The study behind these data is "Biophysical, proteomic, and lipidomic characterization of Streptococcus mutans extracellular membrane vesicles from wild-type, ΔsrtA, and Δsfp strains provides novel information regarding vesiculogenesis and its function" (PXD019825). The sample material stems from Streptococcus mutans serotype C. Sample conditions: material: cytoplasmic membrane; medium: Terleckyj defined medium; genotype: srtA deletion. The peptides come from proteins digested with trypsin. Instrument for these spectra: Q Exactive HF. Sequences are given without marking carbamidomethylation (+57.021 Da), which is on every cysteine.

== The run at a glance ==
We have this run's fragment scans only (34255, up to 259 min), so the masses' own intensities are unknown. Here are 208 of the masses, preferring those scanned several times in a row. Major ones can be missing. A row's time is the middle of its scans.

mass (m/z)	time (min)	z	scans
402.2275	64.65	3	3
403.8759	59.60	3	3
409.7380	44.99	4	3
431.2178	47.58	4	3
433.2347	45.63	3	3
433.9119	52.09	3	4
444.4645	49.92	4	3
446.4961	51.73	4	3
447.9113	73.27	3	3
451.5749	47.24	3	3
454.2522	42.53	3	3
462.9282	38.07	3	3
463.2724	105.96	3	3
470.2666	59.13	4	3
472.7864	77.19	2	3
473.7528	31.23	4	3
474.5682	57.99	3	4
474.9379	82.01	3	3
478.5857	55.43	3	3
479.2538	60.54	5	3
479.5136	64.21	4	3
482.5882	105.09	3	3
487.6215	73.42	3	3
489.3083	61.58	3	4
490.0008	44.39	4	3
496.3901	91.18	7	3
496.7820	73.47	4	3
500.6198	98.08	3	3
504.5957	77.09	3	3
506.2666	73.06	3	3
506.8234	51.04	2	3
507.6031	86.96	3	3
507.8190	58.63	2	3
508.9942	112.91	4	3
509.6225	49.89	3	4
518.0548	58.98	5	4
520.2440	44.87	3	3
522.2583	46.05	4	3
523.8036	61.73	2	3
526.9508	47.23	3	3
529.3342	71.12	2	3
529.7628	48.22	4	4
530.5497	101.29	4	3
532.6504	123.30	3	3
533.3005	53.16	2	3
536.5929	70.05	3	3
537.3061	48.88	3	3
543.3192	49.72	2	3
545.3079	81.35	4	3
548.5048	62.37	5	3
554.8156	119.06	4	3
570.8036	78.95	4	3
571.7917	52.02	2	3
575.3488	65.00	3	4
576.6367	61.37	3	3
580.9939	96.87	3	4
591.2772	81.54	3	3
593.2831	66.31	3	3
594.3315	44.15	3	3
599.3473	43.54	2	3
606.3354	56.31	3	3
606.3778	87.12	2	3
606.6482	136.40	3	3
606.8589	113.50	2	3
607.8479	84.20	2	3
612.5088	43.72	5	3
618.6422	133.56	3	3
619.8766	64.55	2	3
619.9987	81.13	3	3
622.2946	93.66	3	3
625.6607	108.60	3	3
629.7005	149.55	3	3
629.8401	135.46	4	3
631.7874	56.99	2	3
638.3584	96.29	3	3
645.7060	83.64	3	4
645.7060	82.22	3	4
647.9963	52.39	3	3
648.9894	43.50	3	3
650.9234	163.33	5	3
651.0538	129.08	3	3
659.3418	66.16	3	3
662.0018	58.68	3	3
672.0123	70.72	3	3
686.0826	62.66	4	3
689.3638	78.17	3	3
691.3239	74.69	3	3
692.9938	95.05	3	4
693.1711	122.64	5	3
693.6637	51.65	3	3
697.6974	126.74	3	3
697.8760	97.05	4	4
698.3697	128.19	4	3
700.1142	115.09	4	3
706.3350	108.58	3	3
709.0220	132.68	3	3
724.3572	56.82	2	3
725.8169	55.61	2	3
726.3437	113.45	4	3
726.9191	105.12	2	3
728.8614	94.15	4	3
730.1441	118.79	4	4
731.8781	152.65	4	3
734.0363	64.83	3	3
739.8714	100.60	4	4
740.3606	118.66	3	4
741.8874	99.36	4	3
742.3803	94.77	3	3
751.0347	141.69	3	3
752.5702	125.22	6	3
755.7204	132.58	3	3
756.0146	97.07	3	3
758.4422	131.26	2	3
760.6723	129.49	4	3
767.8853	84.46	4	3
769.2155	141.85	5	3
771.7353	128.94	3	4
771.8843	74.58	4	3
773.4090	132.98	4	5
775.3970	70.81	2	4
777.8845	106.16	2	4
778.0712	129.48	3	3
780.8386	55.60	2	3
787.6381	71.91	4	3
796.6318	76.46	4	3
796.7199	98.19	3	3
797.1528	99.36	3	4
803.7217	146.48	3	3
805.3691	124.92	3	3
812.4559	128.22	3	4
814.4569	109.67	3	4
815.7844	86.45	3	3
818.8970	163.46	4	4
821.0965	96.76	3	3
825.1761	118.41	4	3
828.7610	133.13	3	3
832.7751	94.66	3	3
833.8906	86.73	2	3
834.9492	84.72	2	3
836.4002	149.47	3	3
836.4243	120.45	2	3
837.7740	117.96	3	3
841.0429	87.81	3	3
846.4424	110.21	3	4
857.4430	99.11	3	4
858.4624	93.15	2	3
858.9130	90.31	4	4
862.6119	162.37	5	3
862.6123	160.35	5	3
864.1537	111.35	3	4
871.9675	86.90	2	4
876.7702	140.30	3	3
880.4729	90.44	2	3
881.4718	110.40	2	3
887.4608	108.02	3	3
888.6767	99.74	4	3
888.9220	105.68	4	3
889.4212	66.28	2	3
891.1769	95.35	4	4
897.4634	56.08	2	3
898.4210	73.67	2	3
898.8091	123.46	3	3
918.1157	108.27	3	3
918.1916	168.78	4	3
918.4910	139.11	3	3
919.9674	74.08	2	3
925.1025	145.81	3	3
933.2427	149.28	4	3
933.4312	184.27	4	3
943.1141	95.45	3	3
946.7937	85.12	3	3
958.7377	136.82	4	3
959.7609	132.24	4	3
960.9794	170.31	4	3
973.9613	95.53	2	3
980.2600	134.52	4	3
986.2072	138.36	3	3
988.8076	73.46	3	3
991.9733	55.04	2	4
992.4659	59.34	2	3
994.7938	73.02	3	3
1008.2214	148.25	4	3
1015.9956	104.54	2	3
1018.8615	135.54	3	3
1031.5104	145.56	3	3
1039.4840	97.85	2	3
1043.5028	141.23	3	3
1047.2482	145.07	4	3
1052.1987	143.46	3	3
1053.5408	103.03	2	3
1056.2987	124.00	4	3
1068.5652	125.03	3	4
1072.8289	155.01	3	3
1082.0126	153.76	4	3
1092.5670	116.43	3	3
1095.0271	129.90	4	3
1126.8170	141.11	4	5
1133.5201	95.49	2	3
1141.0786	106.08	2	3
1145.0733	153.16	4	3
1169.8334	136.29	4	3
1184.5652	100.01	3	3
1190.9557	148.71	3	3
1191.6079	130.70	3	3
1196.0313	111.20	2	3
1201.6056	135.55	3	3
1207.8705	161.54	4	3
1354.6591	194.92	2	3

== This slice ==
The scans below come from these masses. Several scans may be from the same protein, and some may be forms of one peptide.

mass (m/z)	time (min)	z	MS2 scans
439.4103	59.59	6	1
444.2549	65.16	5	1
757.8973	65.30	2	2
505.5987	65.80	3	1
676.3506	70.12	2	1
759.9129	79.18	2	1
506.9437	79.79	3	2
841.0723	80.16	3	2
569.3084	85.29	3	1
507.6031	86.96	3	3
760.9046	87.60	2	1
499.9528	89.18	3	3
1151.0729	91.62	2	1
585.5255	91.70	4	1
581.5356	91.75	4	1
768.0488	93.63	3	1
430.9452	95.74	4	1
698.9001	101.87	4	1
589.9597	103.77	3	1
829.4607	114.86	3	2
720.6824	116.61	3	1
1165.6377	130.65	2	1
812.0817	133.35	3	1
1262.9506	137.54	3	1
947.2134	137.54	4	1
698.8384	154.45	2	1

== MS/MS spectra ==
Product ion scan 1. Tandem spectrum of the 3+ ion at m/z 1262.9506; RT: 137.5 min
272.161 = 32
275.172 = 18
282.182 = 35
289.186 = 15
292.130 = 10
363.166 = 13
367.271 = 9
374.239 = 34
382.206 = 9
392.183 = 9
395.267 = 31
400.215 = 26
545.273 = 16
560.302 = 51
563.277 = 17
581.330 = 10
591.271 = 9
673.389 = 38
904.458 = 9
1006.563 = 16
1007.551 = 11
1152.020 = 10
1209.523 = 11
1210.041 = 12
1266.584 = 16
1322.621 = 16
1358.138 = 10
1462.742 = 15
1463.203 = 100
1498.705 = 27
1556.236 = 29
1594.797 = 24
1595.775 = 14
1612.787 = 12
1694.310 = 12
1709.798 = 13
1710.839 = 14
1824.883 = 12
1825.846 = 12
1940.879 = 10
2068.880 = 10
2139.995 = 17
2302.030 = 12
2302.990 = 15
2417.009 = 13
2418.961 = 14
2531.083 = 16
Best hit: SLAQYLDAPIAIIDYAQ(+0.98)DDDSSREEGYIIGEVAGK (long shot, 25%)
From: Putative ribose-phosphate pyrophosphokinase 2 (prs2, Q8DU94), if the peptide is right
Assignments:
272.16,b3
275.17,y3
282.18,internal-API
292.13,internal-QY
363.17,internal-AQY
374.24,y4
382.21,b4-H2O
392.18,internal-YLD
395.27,internal-PIAI
400.22,b4
545.27,b5-H2O
560.30,y6
563.28,b5
673.39,y7
1006.56,y10
1152.02,y21^2
1209.52,y22^2
1322.62,y24^2
1358.14,y25^2
1463.20,y27^2
1498.71,y28^2
1556.24,y29^2
1594.80,y15
1612.79,y30^2
1694.31,y31^2
1824.88,y17
2140.00,y20
2302.99,y21

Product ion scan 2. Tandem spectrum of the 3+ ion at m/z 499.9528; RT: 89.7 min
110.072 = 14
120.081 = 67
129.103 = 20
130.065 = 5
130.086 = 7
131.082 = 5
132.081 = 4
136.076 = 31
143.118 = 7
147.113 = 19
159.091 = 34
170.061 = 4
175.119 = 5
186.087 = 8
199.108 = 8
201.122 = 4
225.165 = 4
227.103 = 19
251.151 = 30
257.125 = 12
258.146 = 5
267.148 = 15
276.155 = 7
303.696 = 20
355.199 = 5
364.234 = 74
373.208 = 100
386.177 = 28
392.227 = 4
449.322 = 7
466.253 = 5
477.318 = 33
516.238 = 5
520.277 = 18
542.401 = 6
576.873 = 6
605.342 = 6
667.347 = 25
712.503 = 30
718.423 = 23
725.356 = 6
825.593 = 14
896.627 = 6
Best hit: LHLIPSGIFFPEK (near certain, 99%)
From: Adenylosuccinate synthetase (purA, Q8DW14)
Assignments:
110.07,immonium H
120.08,immonium F
129.10,y1-H2O
130.09,y1-NH3
147.11,y1
199.11,internal-PE-CO
227.10,internal-PE
251.15,b2
258.15,y2-H2O
276.16,y2
355.20,y3-H2O
364.23,b3
373.21,y3
449.32,a4
477.32,b4
520.28,y4
667.35,y5
718.42,b7

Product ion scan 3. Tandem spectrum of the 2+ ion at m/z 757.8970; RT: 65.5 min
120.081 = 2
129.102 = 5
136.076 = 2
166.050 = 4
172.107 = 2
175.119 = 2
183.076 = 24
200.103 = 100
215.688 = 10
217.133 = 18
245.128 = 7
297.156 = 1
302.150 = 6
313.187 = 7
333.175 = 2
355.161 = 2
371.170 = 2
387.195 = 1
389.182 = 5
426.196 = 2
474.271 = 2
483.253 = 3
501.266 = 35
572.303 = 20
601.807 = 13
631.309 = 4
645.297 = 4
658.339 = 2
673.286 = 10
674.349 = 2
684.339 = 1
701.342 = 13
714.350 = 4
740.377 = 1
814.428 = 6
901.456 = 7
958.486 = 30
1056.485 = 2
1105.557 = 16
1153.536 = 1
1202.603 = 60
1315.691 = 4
Best hit: AQIPFGSIEAPAGEK (near certain, 99%)
From: Nitroreductase family protein (IGS65_006525, A0AAX1K0X5)
Assignments:
120.08,immonium F
129.10,y1-H2O
172.11,a2
183.08,b2-NH3
200.10,b2
217.13,internal-PF-CO
245.13,internal-PF
297.16,internal-APAG
302.15,internal-PFG
313.19,b3
333.18,y3
355.16,internal-PAGE
387.20,y4-NH3
389.18,internal-PFGS
483.25,y5-H2O
501.27,y5
572.30,y6
601.81,y12^2
631.31,internal-PFGSIE
658.34,y13^2
684.34,b7-NH3
701.34,y7
814.43,y8
901.46,y9
958.49,y10
1105.56,y11
1202.60,y12
1315.69,y13

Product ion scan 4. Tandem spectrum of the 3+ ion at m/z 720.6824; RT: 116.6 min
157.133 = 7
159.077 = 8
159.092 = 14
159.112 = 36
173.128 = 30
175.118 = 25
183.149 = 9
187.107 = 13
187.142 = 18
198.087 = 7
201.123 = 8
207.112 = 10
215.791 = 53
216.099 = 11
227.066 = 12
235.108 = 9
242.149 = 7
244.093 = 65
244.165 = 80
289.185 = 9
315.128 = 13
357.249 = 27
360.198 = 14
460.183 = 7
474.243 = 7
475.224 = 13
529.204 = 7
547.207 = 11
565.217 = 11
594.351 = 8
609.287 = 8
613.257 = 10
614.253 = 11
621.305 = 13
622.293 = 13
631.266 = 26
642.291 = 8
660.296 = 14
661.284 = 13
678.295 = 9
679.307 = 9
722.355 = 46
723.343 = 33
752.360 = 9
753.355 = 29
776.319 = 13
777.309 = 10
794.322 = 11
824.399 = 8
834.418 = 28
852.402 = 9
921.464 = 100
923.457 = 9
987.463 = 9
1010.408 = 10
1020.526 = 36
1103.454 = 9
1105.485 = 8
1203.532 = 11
Best hit: VSVGVLEDTGYTM(+15.99)LFGDANR (very likely, 85%)
From: Transposon protein possible DNA segregation ATPase (SMU_208c, Q8DW67)
Assignments:
159.11,a2
175.12,y1
187.11,b2
360.20,y3
475.22,y4
679.31,y6
987.46,y18^2
1203.53,y10

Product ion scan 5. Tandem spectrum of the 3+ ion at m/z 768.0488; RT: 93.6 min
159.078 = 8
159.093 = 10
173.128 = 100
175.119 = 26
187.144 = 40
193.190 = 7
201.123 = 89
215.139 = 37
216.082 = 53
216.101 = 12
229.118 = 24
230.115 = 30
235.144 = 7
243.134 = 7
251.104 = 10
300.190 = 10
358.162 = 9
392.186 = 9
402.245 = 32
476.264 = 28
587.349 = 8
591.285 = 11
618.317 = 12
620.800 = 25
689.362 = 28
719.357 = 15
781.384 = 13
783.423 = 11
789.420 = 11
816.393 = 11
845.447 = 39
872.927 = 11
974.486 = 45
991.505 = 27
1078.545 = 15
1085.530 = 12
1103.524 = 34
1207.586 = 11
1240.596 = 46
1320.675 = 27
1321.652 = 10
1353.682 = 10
Best hit: SLVEELDYLHQ(+0.98)EGVATDNLR (near certain, 99%)
From: Adenylosuccinate synthetase (purA, Q8DW14)
Assignments:
173.13,a2
175.12,y1
201.12,b2
215.14,internal-EL-CO
229.12,internal-VE
243.13,internal-EL
300.19,b3
358.16,internal-VEE
402.25,y3
591.29,b10-H2O^2
618.32,y5
620.80,y11^2
689.36,y6
816.39,y14^2
845.45,y8
872.93,y15^2
974.49,y9
1085.53,y10-H2O
1103.52,y10
1240.60,y11
1353.68,y12

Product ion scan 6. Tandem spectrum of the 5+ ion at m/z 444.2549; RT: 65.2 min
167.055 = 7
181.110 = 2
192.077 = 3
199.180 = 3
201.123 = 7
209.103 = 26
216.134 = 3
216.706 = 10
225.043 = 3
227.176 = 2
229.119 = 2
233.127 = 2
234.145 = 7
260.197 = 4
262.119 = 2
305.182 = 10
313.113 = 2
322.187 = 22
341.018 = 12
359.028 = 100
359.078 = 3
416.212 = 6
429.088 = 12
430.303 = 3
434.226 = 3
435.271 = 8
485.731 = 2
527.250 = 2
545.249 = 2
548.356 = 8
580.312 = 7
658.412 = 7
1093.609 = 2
Best hit: AHIILPYHIKLDQLQEASK (very likely, 90%)
From: Adenylosuccinate synthetase (purA, Q8DW14)
Assignments:
181.11,a2
209.10,b2
216.13,y2-H2O
234.15,y2
305.18,y3
322.19,b3
416.21,y4-H2O
434.23,y4
435.27,b4
548.36,b5

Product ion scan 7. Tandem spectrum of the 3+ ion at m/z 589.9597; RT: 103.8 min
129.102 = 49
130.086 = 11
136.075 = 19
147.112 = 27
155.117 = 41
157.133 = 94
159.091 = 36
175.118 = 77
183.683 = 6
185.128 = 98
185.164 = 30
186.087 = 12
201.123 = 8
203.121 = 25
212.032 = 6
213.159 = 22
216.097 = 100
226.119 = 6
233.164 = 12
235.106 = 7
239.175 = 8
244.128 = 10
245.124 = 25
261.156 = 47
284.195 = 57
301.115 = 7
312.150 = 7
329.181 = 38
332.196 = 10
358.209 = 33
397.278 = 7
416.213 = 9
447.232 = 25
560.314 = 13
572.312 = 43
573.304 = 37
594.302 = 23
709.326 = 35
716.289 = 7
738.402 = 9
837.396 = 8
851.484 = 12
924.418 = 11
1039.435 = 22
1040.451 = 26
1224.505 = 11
Best hit: ALVLFGQDSQDFWNK (near certain, 99%)
From: Nitroreductase family protein (IGS65_006525, A0AAX1K0X5)
Assignments:
129.10,y1-H2O
130.09,y1-NH3
147.11,y1
157.13,a2
159.09,immonium W
185.13,b2
185.16,internal-LV-CO
186.09,internal-GQ
213.16,internal-LV
216.10,internal-SQ
244.13,y2-NH3
261.16,y2
284.20,b3
301.12,internal-GQD
397.28,b4
447.23,y3
594.30,y4
709.33,y5
837.40,y6
924.42,y7
1039.44,y8
1224.51,y10

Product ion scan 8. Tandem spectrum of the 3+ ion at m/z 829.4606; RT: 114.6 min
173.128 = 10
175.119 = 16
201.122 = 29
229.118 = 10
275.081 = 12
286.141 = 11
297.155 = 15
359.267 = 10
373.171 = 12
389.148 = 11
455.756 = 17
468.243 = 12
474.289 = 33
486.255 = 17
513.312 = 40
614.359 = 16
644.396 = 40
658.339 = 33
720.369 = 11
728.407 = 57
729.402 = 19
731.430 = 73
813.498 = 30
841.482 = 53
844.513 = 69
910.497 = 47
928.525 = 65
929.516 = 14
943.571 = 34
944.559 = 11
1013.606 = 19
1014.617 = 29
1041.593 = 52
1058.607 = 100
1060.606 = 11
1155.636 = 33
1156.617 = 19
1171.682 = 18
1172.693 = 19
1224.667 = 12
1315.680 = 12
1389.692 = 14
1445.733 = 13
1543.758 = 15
Best hit: RVSGITNLSLNCIDVLSGLDIVK (near certain, 99%)
From: Adenylosuccinate synthetase (purA, Q8DW14)
Assignments:
173.13,internal-LS-CO
201.12,internal-LS
229.12,internal-ID
275.08,internal-NC
359.27,y3
373.17,internal-SGLD
389.15,internal-CID
455.76,b9-H2O^2
474.29,y4
513.31,b5
614.36,b6
644.40,y6
658.34,b12^2
728.41,b7
731.43,y7
841.48,b8
844.51,y8
910.50,b9-H2O
928.53,b9
943.57,y9
1013.61,a10
1041.59,b10
1058.61,y10
1155.64,b11
1156.62,y22-H2O^2
1171.68,y11
1172.69,y11+i
1315.68,b12

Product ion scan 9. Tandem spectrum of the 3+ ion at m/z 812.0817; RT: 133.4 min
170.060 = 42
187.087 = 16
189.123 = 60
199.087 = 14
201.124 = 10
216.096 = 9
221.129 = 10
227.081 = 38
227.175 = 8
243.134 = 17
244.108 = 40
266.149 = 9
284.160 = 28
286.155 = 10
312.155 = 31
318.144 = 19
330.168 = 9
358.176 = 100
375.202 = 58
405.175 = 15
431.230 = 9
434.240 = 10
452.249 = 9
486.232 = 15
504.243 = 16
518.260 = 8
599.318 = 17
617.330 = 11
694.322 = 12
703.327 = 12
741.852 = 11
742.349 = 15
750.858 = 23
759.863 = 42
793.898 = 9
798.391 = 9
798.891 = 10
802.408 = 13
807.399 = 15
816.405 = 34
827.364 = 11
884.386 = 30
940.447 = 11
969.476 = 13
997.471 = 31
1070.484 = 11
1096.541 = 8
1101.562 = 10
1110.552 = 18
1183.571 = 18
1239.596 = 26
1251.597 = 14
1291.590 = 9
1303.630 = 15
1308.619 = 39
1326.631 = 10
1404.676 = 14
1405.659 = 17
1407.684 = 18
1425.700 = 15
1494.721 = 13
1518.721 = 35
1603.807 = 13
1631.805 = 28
Best hit: ISTFSVGPDRDQTNILESVWGL (very likely, 90%)
From: Adenylosuccinate synthetase (purA, Q8DW14)
Assignments:
189.12,y2
201.12,b2
284.16,b3-H2O
312.16,internal-LES-H2O
330.17,internal-LES
375.20,y3
431.23,b4-H2O
518.26,b5-H2O
617.33,b6-H2O
694.32,b13-NH3^2
750.86,b14-H2O^2
759.86,b14^2
807.40,b15-H2O^2
816.41,b15^2
1303.63,b12
1404.68,b13
1518.72,b14
1603.81,a15
1631.81,b15

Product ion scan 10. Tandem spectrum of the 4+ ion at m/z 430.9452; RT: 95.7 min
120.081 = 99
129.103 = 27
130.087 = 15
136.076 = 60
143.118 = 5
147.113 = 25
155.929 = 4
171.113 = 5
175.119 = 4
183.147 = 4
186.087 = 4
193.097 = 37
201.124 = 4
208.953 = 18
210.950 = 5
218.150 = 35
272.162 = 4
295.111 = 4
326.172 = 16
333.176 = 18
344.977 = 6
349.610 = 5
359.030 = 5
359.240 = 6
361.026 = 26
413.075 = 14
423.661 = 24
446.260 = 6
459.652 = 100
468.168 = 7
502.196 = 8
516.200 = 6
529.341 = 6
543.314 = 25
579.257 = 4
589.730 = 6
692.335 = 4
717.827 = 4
Best hit: none found

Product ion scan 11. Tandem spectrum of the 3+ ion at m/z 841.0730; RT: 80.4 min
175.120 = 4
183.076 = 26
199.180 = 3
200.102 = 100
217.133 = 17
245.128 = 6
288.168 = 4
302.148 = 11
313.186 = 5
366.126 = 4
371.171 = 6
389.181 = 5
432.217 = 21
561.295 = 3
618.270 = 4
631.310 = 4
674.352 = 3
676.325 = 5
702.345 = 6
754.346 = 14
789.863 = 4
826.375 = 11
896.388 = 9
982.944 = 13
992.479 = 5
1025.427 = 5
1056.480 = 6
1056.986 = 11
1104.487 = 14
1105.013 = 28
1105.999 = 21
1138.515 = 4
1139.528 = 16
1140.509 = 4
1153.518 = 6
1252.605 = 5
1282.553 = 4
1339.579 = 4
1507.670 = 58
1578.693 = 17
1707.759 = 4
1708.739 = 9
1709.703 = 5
Compared with scan 3, this peptide measures about 1006.42 Da heavier. The peaks in common include scan 3's b2 and b3. Shifted by that mass, divided by the ion's charge: that scan's y3 to 1339.58 (y11 here), y5 to 1507.67 (y13 here), y6 to 1578.69 (y14 here), y7 to 1707.76 (y15 here), y12^2 to 1105.01 (y20^2 here).
Best hit: AQIPFGSIEAPAGEKEFMADQER (near certain, 99%)
From: a variant or close relative of Nitroreductase family protein (IGS65_006525, A0AAX1K0X5)
Assignments:
175.12,y1
183.08,b2-NH3
200.10,b2
217.13,internal-PF-CO
245.13,internal-PF
302.15,internal-PFG
313.19,b3
389.18,internal-PFGS
432.22,y3
618.27,y5
754.35,y13^2
789.86,y14^2
896.39,y7
982.94,y18^2
1025.43,y8
1056.48,y19^2
1056.99,y19^2+i
1105.01,y20^2
1153.52,y9
1282.55,y10
1339.58,y11
1507.67,y13
1578.69,y14
1707.76,y15

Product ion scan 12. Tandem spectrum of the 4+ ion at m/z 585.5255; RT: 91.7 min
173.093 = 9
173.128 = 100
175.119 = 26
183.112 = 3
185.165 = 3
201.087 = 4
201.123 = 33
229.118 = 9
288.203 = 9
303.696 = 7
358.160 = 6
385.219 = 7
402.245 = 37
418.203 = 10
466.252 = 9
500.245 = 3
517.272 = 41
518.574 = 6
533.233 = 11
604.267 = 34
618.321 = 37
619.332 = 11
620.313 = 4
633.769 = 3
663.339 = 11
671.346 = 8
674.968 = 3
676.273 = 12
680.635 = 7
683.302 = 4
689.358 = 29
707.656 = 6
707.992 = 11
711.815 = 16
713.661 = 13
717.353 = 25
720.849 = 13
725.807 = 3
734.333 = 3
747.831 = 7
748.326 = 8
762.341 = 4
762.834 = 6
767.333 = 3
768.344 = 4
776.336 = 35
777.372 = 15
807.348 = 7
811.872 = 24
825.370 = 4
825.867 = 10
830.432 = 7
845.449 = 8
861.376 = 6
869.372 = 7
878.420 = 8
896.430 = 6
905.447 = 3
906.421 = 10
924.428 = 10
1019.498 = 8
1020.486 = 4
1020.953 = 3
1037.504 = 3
Against scan 5, the neutral mass is about 36.95 Da heavier. Shared peaks include scan 5's b2, y1, y3, y5, y6 and y8.
Best hit: SLVEELDYLHQEGVATDNLR + a calcium ion in place of two protons (+37.947 Da) (site open) (very likely, 90%)
From: Adenylosuccinate synthetase (purA, Q8DW14)
Assignments:
173.09,internal-AT
173.13,a2
175.12,y1
183.11,b2-H2O
201.12,b2
229.12,internal-LD
288.20,y2
358.16,internal-ELD
385.22,y3-NH3
402.25,y3
500.25,y4-NH3
517.27,y4
618.32,y5
620.31,y11^2
671.35,y6-H2O
680.64,y17^3
683.30,b11^2
689.36,y6
713.66,y18^3
747.83,b12^2
748.33,b12^2+i
767.33,b13-H2O^2
776.34,b13^2
825.87,b14^2
845.45,y8

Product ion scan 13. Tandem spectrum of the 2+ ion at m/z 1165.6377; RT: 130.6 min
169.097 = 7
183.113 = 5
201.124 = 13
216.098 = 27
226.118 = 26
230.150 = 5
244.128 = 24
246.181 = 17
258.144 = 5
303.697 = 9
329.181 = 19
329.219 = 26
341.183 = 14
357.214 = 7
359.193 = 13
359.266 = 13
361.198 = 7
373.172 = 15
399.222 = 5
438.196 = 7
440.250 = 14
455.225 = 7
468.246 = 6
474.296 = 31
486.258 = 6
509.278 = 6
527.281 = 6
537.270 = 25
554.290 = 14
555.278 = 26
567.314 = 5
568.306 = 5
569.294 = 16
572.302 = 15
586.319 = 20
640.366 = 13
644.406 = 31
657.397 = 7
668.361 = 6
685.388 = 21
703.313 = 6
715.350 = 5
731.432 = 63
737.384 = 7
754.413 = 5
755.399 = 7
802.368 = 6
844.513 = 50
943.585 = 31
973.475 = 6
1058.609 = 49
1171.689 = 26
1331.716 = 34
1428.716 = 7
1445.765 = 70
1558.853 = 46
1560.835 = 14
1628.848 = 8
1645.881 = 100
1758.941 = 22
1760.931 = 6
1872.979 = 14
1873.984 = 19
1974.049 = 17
Compared with scan 8, the neutral mass is about 156.10 Da lighter. Recurring here: scan 8's y3, y4, y6, y7, y8, y9, y10 and y11. Shifted by that mass: scan 8's b5 to 357.21 (b4 here), b7 to 572.30 (b6 here), b8 to 685.39 (b7 here).
Best hit: VSGITNLSLNCIDVLSGLDIVK (near certain, 99%)
From: Adenylosuccinate synthetase (purA, Q8DW14)
Assignments:
169.10,b2-H2O
183.11,internal-LS-H2O
201.12,internal-LS
216.10,internal-TN
226.12,b3-H2O
244.13,b3
246.18,y2
258.14,internal-SGI
329.18,internal-ITN
329.22,a4
357.21,b4
359.19,internal-SGIT
359.27,y3
373.17,internal-SGLD
399.22,internal-GLDI
440.25,b5-H2O
474.30,y4
554.29,b6-H2O
555.28,b6-NH3
572.30,b6
644.41,y6
657.40,a7
668.36,b7-NH3
685.39,b7
731.43,y7
754.41,b8-H2O
755.40,b8-NH3
844.51,y8
943.59,y9
1058.61,y10
1171.69,y11
1331.72,y12
1428.72,y13-NH3
1445.77,y13
1558.85,y14
1628.85,y15-NH3
1645.88,y15
1758.94,y16
1872.98,y17
1873.98,y17+i
1974.05,y18

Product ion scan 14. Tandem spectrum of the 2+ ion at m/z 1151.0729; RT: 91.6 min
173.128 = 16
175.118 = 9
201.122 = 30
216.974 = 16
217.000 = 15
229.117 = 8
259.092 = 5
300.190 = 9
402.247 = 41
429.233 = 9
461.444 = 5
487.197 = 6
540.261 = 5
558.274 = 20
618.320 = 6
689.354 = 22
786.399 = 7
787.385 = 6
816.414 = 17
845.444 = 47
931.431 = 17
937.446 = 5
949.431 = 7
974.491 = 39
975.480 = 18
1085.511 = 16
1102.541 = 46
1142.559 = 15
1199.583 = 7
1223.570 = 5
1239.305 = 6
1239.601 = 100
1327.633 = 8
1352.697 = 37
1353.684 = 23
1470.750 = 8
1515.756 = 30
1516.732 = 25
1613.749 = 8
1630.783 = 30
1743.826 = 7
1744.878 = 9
Against scan 5, the neutral mass is about 0.99 Da lighter. Recurring here: that scan's b2, b3, y1, y3, y5, y6, y8 and y9. Shifted by that mass: that scan's y10 to 1102.54, y11 to 1239.60, y12 to 1352.70.
Best hit: SLVEELDYLHQEGVATDNLR (near certain, 99%)
From: Adenylosuccinate synthetase (purA, Q8DW14)
Assignments:
173.13,a2
175.12,y1
201.12,b2
229.12,internal-VE
259.09,internal-EE
300.19,b3
402.25,y3
429.23,b4
540.26,b5-H2O
558.27,b5
618.32,y5
689.35,y6
786.40,b7
845.44,y8
931.43,b8-H2O
974.49,y9
1085.51,y10-NH3
1102.54,y10
1142.56,precursor-NH3^2
1199.58,b10
1239.60,y11
1327.63,b11
1352.70,y12
1515.76,y13
1613.75,y14-NH3
1630.78,y14

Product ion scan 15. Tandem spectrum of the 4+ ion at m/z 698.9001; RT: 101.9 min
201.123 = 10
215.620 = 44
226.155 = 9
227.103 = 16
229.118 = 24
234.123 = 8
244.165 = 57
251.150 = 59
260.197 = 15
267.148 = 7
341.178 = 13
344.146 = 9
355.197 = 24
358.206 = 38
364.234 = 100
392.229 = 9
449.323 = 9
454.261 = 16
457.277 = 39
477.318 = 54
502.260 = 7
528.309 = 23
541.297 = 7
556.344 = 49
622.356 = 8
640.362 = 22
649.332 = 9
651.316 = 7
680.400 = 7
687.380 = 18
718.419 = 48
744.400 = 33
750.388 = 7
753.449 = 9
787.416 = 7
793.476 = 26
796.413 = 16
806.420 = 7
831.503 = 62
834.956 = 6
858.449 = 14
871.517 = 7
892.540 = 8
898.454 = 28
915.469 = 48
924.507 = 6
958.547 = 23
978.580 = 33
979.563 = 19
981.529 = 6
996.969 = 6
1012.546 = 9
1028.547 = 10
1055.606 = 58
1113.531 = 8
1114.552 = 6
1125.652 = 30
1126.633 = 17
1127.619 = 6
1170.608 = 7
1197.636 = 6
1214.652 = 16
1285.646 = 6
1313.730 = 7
Compared with scan 2, the neutral mass is about 1294.73 Da heavier. Shared peaks include that scan's b2, b3, b4 and b7.
Best hit: LHLIPSGIFFPEKVSVIGNGMVVNPK (very likely, 90%)
From: Adenylosuccinate synthetase (purA, Q8DW14)
Assignments:
226.16,y2-H2O
227.10,internal-PE
244.17,y2
251.15,b2
341.18,y3-NH3
355.20,internal-PEK
358.21,y3
364.23,b3
449.32,a4
457.28,y4
477.32,b4
541.30,internal-PEKVS
556.34,y5
640.36,internal-PEKVSV
649.33,internal-PSGIFF
687.38,y6
718.42,b7
744.40,y7
831.50,b8
858.45,y8
898.45,y9-NH3
915.47,y9
978.58,b9
981.53,y18^2
1028.55,y10
1125.65,b10
1127.62,y11
1197.64,y12-NH3
1214.65,y12
1313.73,y13

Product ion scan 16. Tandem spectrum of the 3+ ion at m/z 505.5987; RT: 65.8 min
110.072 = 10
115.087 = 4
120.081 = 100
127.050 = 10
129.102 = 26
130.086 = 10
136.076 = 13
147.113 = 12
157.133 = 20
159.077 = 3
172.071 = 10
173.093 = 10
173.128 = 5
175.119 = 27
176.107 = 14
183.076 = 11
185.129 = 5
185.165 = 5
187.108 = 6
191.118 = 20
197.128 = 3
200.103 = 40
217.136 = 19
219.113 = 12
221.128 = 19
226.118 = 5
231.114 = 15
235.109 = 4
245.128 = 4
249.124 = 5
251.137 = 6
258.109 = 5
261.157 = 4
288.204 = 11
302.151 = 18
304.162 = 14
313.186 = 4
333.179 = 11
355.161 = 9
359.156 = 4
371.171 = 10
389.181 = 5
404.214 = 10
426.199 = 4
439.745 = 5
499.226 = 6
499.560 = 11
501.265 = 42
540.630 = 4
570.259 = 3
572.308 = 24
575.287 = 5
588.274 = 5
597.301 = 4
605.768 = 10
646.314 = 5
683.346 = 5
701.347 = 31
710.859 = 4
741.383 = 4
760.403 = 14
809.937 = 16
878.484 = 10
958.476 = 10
The same neutral mass as scan 3, at another charge and at about the same time. The peaks in common include scan 3's b2, b3, y3, y5, y6, y7 and y10.
Best hit: AQIPFGSIEAPAGEK (near certain, 99%)
From: Nitroreductase family protein (IGS65_006525, A0AAX1K0X5)
Assignments:
120.08,immonium F
129.10,y1-H2O
130.09,y1-NH3
147.11,y1
183.08,b2-NH3
200.10,b2
226.12,internal-PAG
245.13,internal-PF
251.14,y5^2
258.11,internal-AGE
302.15,internal-PFG
313.19,b3
333.18,y3
355.16,internal-PAGE
389.18,internal-PFGS
404.21,y4
501.27,y5
572.31,y6
597.30,b6-NH3
683.35,b7-H2O
701.35,y7
958.48,y10

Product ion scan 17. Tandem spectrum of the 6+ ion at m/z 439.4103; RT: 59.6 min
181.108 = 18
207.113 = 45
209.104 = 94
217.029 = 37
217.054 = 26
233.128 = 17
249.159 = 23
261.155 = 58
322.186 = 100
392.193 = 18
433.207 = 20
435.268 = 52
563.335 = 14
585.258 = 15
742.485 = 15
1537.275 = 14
Relative to scan 6, the neutral mass is about 414.18 Da heavier. Shared peaks include that scan's b2, b3 and b4.
Best hit: AHIILPYHIKLDQLQEASKGDNK (toss-up, 60%)
From: Adenylosuccinate synthetase (purA, Q8DW14), if the peptide is right
Assignments:
181.11,a2
209.10,b2
261.16,y2
322.19,b3
433.21,y4
435.27,b4

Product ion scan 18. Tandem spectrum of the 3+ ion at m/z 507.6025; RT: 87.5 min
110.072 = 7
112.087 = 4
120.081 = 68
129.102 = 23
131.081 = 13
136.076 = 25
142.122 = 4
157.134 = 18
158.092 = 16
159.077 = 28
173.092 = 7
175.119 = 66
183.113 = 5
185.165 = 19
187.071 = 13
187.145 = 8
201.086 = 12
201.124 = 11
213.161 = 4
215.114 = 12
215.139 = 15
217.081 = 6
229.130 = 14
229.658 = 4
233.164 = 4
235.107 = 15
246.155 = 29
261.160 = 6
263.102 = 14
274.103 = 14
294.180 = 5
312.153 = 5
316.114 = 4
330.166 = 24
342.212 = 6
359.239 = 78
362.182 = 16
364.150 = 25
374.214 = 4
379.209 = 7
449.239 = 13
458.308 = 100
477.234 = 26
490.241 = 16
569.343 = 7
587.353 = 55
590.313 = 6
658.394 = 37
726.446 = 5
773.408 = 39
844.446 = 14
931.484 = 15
Best hit: ITDFLSADAEVIAR (near certain, 99%)
From: Adenylosuccinate synthetase (purA, Q8DW14)
Assignments:
112.09,immonium R-NH3
120.08,immonium F
131.08,internal-SA-CO
158.09,y1-NH3
159.08,internal-SA
173.09,internal-AE-CO
175.12,y1
183.11,internal-LS-H2O
185.17,internal-VI-CO
187.07,internal-AD
187.15,a2
201.09,internal-AE
201.12,internal-LS
213.16,internal-VI
215.14,b2
217.08,internal-TD
229.13,y2-NH3
229.66,y4^2
233.16,internal-FL-CO
235.11,internal-DF-CO
246.16,y2
261.16,internal-FL
263.10,internal-DF
274.10,internal-SAD
294.18,y5^2
312.15,b3-H2O
316.11,internal-DAE
330.17,b3
342.21,y3-NH3
359.24,y3
364.15,internal-TDF
449.24,a4
458.31,y4
477.23,b4
569.34,y5-H2O
587.35,y5
590.31,b5
658.39,y6
773.41,y7
844.45,y8
931.48,y9

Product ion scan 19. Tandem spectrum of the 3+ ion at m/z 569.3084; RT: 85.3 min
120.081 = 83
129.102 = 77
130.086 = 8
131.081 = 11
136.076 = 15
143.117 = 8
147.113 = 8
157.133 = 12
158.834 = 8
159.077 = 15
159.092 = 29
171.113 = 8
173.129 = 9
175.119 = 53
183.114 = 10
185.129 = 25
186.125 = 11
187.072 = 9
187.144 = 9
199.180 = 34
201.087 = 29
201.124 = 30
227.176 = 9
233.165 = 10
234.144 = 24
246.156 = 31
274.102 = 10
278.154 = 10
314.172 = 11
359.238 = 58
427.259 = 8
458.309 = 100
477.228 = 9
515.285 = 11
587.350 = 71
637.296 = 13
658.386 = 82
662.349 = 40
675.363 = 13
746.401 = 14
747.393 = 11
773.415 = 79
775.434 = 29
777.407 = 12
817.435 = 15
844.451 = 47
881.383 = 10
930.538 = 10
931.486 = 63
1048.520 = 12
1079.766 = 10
Against scan 18, the neutral mass is about 185.12 Da heavier. Recurring here: scan 18's y2, y3, y4, y5, y6, y7, y8 and y9. Moved by the same mass: scan 18's b3 to 515.29 (b5 here), b4 to 662.35 (b6 here), b5 to 775.43 (b7 here).
Best hit: GKITDFLSADAEVIAR (near certain, 99%)
From: Adenylosuccinate synthetase (purA, Q8DW14)
Assignments:
120.08,immonium F
131.08,internal-SA-CO
157.13,internal-IA-CO
159.08,internal-SA
173.13,internal-LS-CO
175.12,y1
183.11,internal-LS-H2O
185.13,internal-IA
186.13,b2
187.07,internal-AD
201.09,internal-AE
201.12,internal-LS
246.16,y2
274.10,internal-SAD
359.24,y3
458.31,y4
515.29,b5
587.35,y5
658.39,y6
662.35,b6
773.42,y7
775.43,b7
844.45,y8
931.49,y9
1048.52,b10

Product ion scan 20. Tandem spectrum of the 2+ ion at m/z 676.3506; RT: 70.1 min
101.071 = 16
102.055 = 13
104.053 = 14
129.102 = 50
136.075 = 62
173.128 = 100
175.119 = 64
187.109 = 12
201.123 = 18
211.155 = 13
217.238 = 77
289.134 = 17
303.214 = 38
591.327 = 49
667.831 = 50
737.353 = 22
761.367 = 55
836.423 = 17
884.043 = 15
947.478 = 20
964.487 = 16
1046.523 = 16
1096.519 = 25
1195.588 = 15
Best hit: RVGWFDSVVMR (near certain, 99%)
From: Adenylosuccinate synthetase (purA, Q8DW14)
Assignments:
104.05,immonium M
175.12,y1
289.13,y2-NH3
591.33,y5
667.83,precursor-NH3^2
761.37,b6
947.48,b8
1046.52,b9
1096.52,y9
1195.59,y10

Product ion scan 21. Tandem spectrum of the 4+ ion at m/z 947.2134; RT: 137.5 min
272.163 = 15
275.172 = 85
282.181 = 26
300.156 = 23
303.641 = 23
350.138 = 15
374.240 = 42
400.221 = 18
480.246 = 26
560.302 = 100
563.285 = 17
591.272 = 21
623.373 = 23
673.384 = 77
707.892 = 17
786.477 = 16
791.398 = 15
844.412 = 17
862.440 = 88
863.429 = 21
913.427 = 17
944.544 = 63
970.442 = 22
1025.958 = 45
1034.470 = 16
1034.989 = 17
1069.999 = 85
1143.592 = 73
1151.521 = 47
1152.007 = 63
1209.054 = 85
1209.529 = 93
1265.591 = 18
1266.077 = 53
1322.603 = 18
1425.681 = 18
Best hit: SLAQYLDAPIAIIDYAQDDDSSREEGYIIGEVAGK (near certain, 99%)
From: Putative ribose-phosphate pyrophosphokinase 2 (prs2, Q8DU94)
Assignments:
272.16,b3
275.17,y3
282.18,internal-API
300.16,internal-LDA
350.14,internal-DYA
374.24,y4
400.22,b4
560.30,y6
563.29,b5
673.38,y7
786.48,y8
791.40,b7
844.41,b8-H2O
862.44,b8
970.44,y18^2
1025.96,y19-NH3^2
1034.47,y19^2
1070.00,y20^2
1143.59,b11
1151.52,y21^2
1209.05,y22^2
1265.59,y23^2

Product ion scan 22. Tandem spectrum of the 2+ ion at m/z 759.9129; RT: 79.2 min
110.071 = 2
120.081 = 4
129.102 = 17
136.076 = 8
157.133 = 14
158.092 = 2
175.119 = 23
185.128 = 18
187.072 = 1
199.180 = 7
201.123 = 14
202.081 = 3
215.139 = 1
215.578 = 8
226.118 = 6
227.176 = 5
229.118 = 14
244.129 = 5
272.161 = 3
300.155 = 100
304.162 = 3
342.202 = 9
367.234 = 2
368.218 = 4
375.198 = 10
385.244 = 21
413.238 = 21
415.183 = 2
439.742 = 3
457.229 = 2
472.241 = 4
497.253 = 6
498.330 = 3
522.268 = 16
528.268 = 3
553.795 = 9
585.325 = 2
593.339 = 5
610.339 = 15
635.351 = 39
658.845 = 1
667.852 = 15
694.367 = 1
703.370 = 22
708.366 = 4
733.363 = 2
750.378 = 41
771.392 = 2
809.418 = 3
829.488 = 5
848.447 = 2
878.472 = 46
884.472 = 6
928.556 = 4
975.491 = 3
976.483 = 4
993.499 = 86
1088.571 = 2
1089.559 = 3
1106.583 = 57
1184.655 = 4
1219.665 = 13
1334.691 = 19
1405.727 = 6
Best hit: IADLLDKDIFAER (near certain, 99%)
From: Adenylosuccinate synthetase (purA, Q8DW14)
Assignments:
120.08,immonium F
157.13,a2
158.09,y1-NH3
175.12,y1
185.13,b2
187.07,internal-AD
199.18,internal-LL-CO
201.12,internal-DL-CO
227.18,internal-LL
229.12,internal-DL
244.13,internal-DK
272.16,a3
300.16,b3
304.16,y2
342.20,internal-DLL
375.20,y3
385.24,a4
413.24,b4
439.74,y7^2
457.23,internal-DLLD
472.24,internal-LDKD
497.25,y8^2
522.27,y4
553.80,y9^2
610.34,y10^2
635.35,y5
658.85,y11-H2O^2
667.85,y11^2
694.37,y12-H2O^2
703.37,y12^2
750.38,y6
878.47,y7
884.47,b8
975.49,y8-H2O
993.50,y8
1088.57,y9-H2O
1089.56,y9-NH3
1106.58,y9
1219.67,y10
1334.69,y11
1405.73,y12

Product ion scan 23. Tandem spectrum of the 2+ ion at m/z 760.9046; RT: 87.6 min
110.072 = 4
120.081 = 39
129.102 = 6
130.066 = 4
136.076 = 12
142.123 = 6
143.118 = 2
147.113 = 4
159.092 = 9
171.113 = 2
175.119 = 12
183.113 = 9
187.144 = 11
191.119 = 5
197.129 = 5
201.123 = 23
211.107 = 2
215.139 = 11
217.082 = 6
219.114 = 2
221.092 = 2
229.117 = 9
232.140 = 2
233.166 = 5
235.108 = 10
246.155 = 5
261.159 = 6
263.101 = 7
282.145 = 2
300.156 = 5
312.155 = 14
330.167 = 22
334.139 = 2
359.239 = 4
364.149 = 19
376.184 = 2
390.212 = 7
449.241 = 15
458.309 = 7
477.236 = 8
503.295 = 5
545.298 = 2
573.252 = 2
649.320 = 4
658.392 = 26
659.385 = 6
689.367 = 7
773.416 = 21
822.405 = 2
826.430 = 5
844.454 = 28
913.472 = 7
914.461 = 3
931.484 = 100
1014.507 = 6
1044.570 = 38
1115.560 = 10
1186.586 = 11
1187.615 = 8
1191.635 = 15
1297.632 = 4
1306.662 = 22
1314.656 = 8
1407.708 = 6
Same neutral mass as scan 18, in a different charge state and at about the same time. Recurring here: that scan's y1, y2, y3, y4, y6, y7, y8 and y9.
Best hit: ITDFLSADAEVIAR (near certain, 99%)
From: Adenylosuccinate synthetase (purA, Q8DW14)
Assignments:
120.08,immonium F
175.12,y1
183.11,internal-LS-H2O
187.14,a2
197.13,b2-H2O
201.12,internal-LS
211.11,internal-EV-H2O
215.14,b2
217.08,internal-TD
229.12,internal-EV
233.17,internal-FL-CO
235.11,internal-DF-CO
246.16,y2
261.16,internal-FL
263.10,internal-DF
282.15,internal-AEV-H2O
300.16,internal-AEV
312.16,b3-H2O
330.17,b3
359.24,y3
364.15,internal-TDF
376.18,internal-DFL
449.24,a4
458.31,y4
477.24,b4
658.39,y6
773.42,y7
844.45,y8
913.47,y9-H2O
914.46,y9-NH3
931.48,y9
1044.57,y10
1191.64,y11
1306.66,y12
1407.71,y13

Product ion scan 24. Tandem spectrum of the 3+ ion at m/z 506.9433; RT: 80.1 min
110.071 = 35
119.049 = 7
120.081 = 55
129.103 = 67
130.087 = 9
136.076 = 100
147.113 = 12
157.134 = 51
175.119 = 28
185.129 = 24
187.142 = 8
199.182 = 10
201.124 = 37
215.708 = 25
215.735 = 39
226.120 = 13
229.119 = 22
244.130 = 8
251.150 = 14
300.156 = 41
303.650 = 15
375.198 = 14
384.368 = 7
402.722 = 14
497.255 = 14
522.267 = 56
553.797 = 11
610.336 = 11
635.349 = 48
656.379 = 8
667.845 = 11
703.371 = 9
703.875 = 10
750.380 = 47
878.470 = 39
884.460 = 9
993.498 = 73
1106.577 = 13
Same neutral mass as scan 22, in a different charge state. The peaks in common include scan 22's y7, y8, y8^2, y9, y9^2, y10^2, y11^2 and y12^2.
Best hit: IADLLDKDIFAER (near certain, 99%)
From: Adenylosuccinate synthetase (purA, Q8DW14)
Assignments:
120.08,immonium F
157.13,a2
175.12,y1
185.13,b2
201.12,internal-DL-CO
229.12,internal-DL
244.13,internal-DK
300.16,b3
375.20,y3
497.26,y8^2
522.27,y4
553.80,y9^2
610.34,y10^2
635.35,y5
667.85,y11^2
703.37,y12^2
703.88,y12^2+i
750.38,y6
878.47,y7
884.46,b8
993.50,y8
1106.58,y9

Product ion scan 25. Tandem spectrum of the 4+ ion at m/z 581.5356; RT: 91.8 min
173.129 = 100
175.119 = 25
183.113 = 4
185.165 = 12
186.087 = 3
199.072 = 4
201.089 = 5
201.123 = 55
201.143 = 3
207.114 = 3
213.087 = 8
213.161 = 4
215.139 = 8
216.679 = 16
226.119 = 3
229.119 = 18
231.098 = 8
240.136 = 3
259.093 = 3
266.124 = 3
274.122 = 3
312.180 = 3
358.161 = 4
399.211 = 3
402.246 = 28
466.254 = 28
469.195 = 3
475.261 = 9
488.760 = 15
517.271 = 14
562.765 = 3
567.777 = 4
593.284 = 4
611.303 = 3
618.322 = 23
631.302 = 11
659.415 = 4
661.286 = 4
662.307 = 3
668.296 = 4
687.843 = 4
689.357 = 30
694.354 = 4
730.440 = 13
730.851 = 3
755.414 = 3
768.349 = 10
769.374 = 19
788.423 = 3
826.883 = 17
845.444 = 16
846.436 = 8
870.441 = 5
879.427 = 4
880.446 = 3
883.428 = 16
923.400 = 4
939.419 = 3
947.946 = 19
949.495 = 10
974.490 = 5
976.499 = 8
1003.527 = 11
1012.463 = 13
Compared with scan 14, this peptide measures about 21.98 Da heavier. Recurring here: that scan's b2, y1, y3, y5, y6 and y8.
Best hit: SLVEELDYLHQEGVATDNLR + a sodium ion in place of a proton (+21.982 Da) (site open) (very likely, 90%)
From: Adenylosuccinate synthetase (purA, Q8DW14)
Assignments:
173.13,a2
175.12,y1
183.11,b2-H2O
185.17,internal-LV-CO
201.12,b2
213.16,internal-LV
229.12,internal-VE
231.10,internal-EE-CO
259.09,internal-EE
266.12,internal-HQ
358.16,internal-VEE
402.25,y3
517.27,y4
562.77,y10^2
618.32,y5
631.30,y11^2
687.84,y12^2
689.36,y6
768.35,b13^2
769.37,y13^2
788.42,y7
826.88,y14^2
845.44,y8
883.43,y15^2
939.42,y16-NH3^2
947.95,y16^2
1012.46,y17^2

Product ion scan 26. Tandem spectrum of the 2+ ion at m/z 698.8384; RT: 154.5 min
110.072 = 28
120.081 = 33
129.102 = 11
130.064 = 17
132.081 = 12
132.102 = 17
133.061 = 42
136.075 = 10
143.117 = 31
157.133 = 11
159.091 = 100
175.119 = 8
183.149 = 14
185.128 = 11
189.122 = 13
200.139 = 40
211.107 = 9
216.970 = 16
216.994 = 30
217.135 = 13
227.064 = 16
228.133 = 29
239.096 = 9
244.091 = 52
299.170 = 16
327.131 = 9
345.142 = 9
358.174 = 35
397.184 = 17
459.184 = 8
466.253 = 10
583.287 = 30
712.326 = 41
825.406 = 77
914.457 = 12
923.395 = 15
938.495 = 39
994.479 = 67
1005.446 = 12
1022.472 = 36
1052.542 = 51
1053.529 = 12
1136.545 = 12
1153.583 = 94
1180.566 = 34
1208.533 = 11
Best hit: DQTNILESVWGL with a sodium ion in place of a proton (+21.982 Da); the site is not settled (very likely, 90%)
From: Adenylosuccinate synthetase (purA, Q8DW14)
Assignments:
132.10,y1
159.09,immonium W
189.12,y2
200.14,internal-NI-CO
227.06,b2-NH3
228.13,internal-NI
244.09,b2
327.13,b3-H2O
345.14,b3
459.18,b4
712.33,y6
825.41,y7
923.40,b8
938.50,y8
994.48,a9
1005.45,b9-NH3
1022.47,b9
1052.54,y9
1136.55,y10-NH3
1153.58,y10
1208.53,b10

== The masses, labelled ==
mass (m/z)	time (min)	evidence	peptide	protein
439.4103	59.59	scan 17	AHIILPYHIKLDQLQEASKGDNK (uncertain)	purA, if the peptide is right
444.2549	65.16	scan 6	AHIILPYHIKLDQLQEASK	purA
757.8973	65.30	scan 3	AQIPFGSIEAPAGEK	Nitroreductase family protein (A0AAX1K0X5)
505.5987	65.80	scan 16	AQIPFGSIEAPAGEK	Nitroreductase family protein (A0AAX1K0X5)
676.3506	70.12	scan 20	RVGWFDSVVMR	purA
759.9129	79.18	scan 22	IADLLDKDIFAER	purA
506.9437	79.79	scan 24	IADLLDKDIFAER	purA
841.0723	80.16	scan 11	AQIPFGSIEAPAGEKEFMADQER	a variant or close relative of Nitroreductase family protein (A0AAX1K0X5)
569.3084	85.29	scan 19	GKITDFLSADAEVIAR	purA
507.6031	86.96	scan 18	ITDFLSADAEVIAR	purA
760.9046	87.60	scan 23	ITDFLSADAEVIAR	purA
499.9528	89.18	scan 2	LHLIPSGIFFPEK	purA
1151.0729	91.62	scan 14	SLVEELDYLHQEGVATDNLR	purA
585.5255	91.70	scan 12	SLVEELDYLHQEGVATDNLR, carrying a calcium ion in place of two protons (+37.947 Da) at an undetermined site	purA
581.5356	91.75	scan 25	SLVEELDYLHQEGVATDNLR with a sodium ion in place of a proton (+21.982 Da); the site is not settled	purA
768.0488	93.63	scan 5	SLVEELDYLHQ(+0.98)EGVATDNLR	purA
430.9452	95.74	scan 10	unknown	-
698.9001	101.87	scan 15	LHLIPSGIFFPEKVSVIGNGMVVNPK	purA
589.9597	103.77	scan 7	ALVLFGQDSQDFWNK	Nitroreductase family protein (A0AAX1K0X5)
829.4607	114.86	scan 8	RVSGITNLSLNCIDVLSGLDIVK	purA
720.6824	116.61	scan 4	VSVGVLEDTGYTM(+15.99)LFGDANR	Transposon protein possible DNA segregation ATPase (Q8DW67)
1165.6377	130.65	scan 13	VSGITNLSLNCIDVLSGLDIVK	purA
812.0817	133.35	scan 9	ISTFSVGPDRDQTNILESVWGL	purA
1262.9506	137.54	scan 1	SLAQYLDAPIAIIDYAQ(+0.98)DDDSSREEGYIIGEVAGK (only a guess)	prs2, if the peptide is right
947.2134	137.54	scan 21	SLAQYLDAPIAIIDYAQDDDSSREEGYIIGEVAGK	prs2
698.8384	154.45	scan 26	DQTNILESVWGL + a sodium ion in place of a proton (+21.982 Da) (site open)	purA

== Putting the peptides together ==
- Scans 2, 5, 6, 8, 9, 12, 13, 14, 15, 18, 19, 20, 22, 23, 24, 25 and 26: 12 peptides of Adenylosuccinate synthetase (purA, Q8DW14). These scans cover residues 17-32, 52-97, 102-120, 147-159, 305-315, 319-341 and 408-429 of its 429 residues. Scan 17 may belong here too.
- Scans 3, 7, 11 and 16: 3 peptides of Nitroreductase family protein (IGS65_006525, A0AAX1K0X5) or of its close relatives.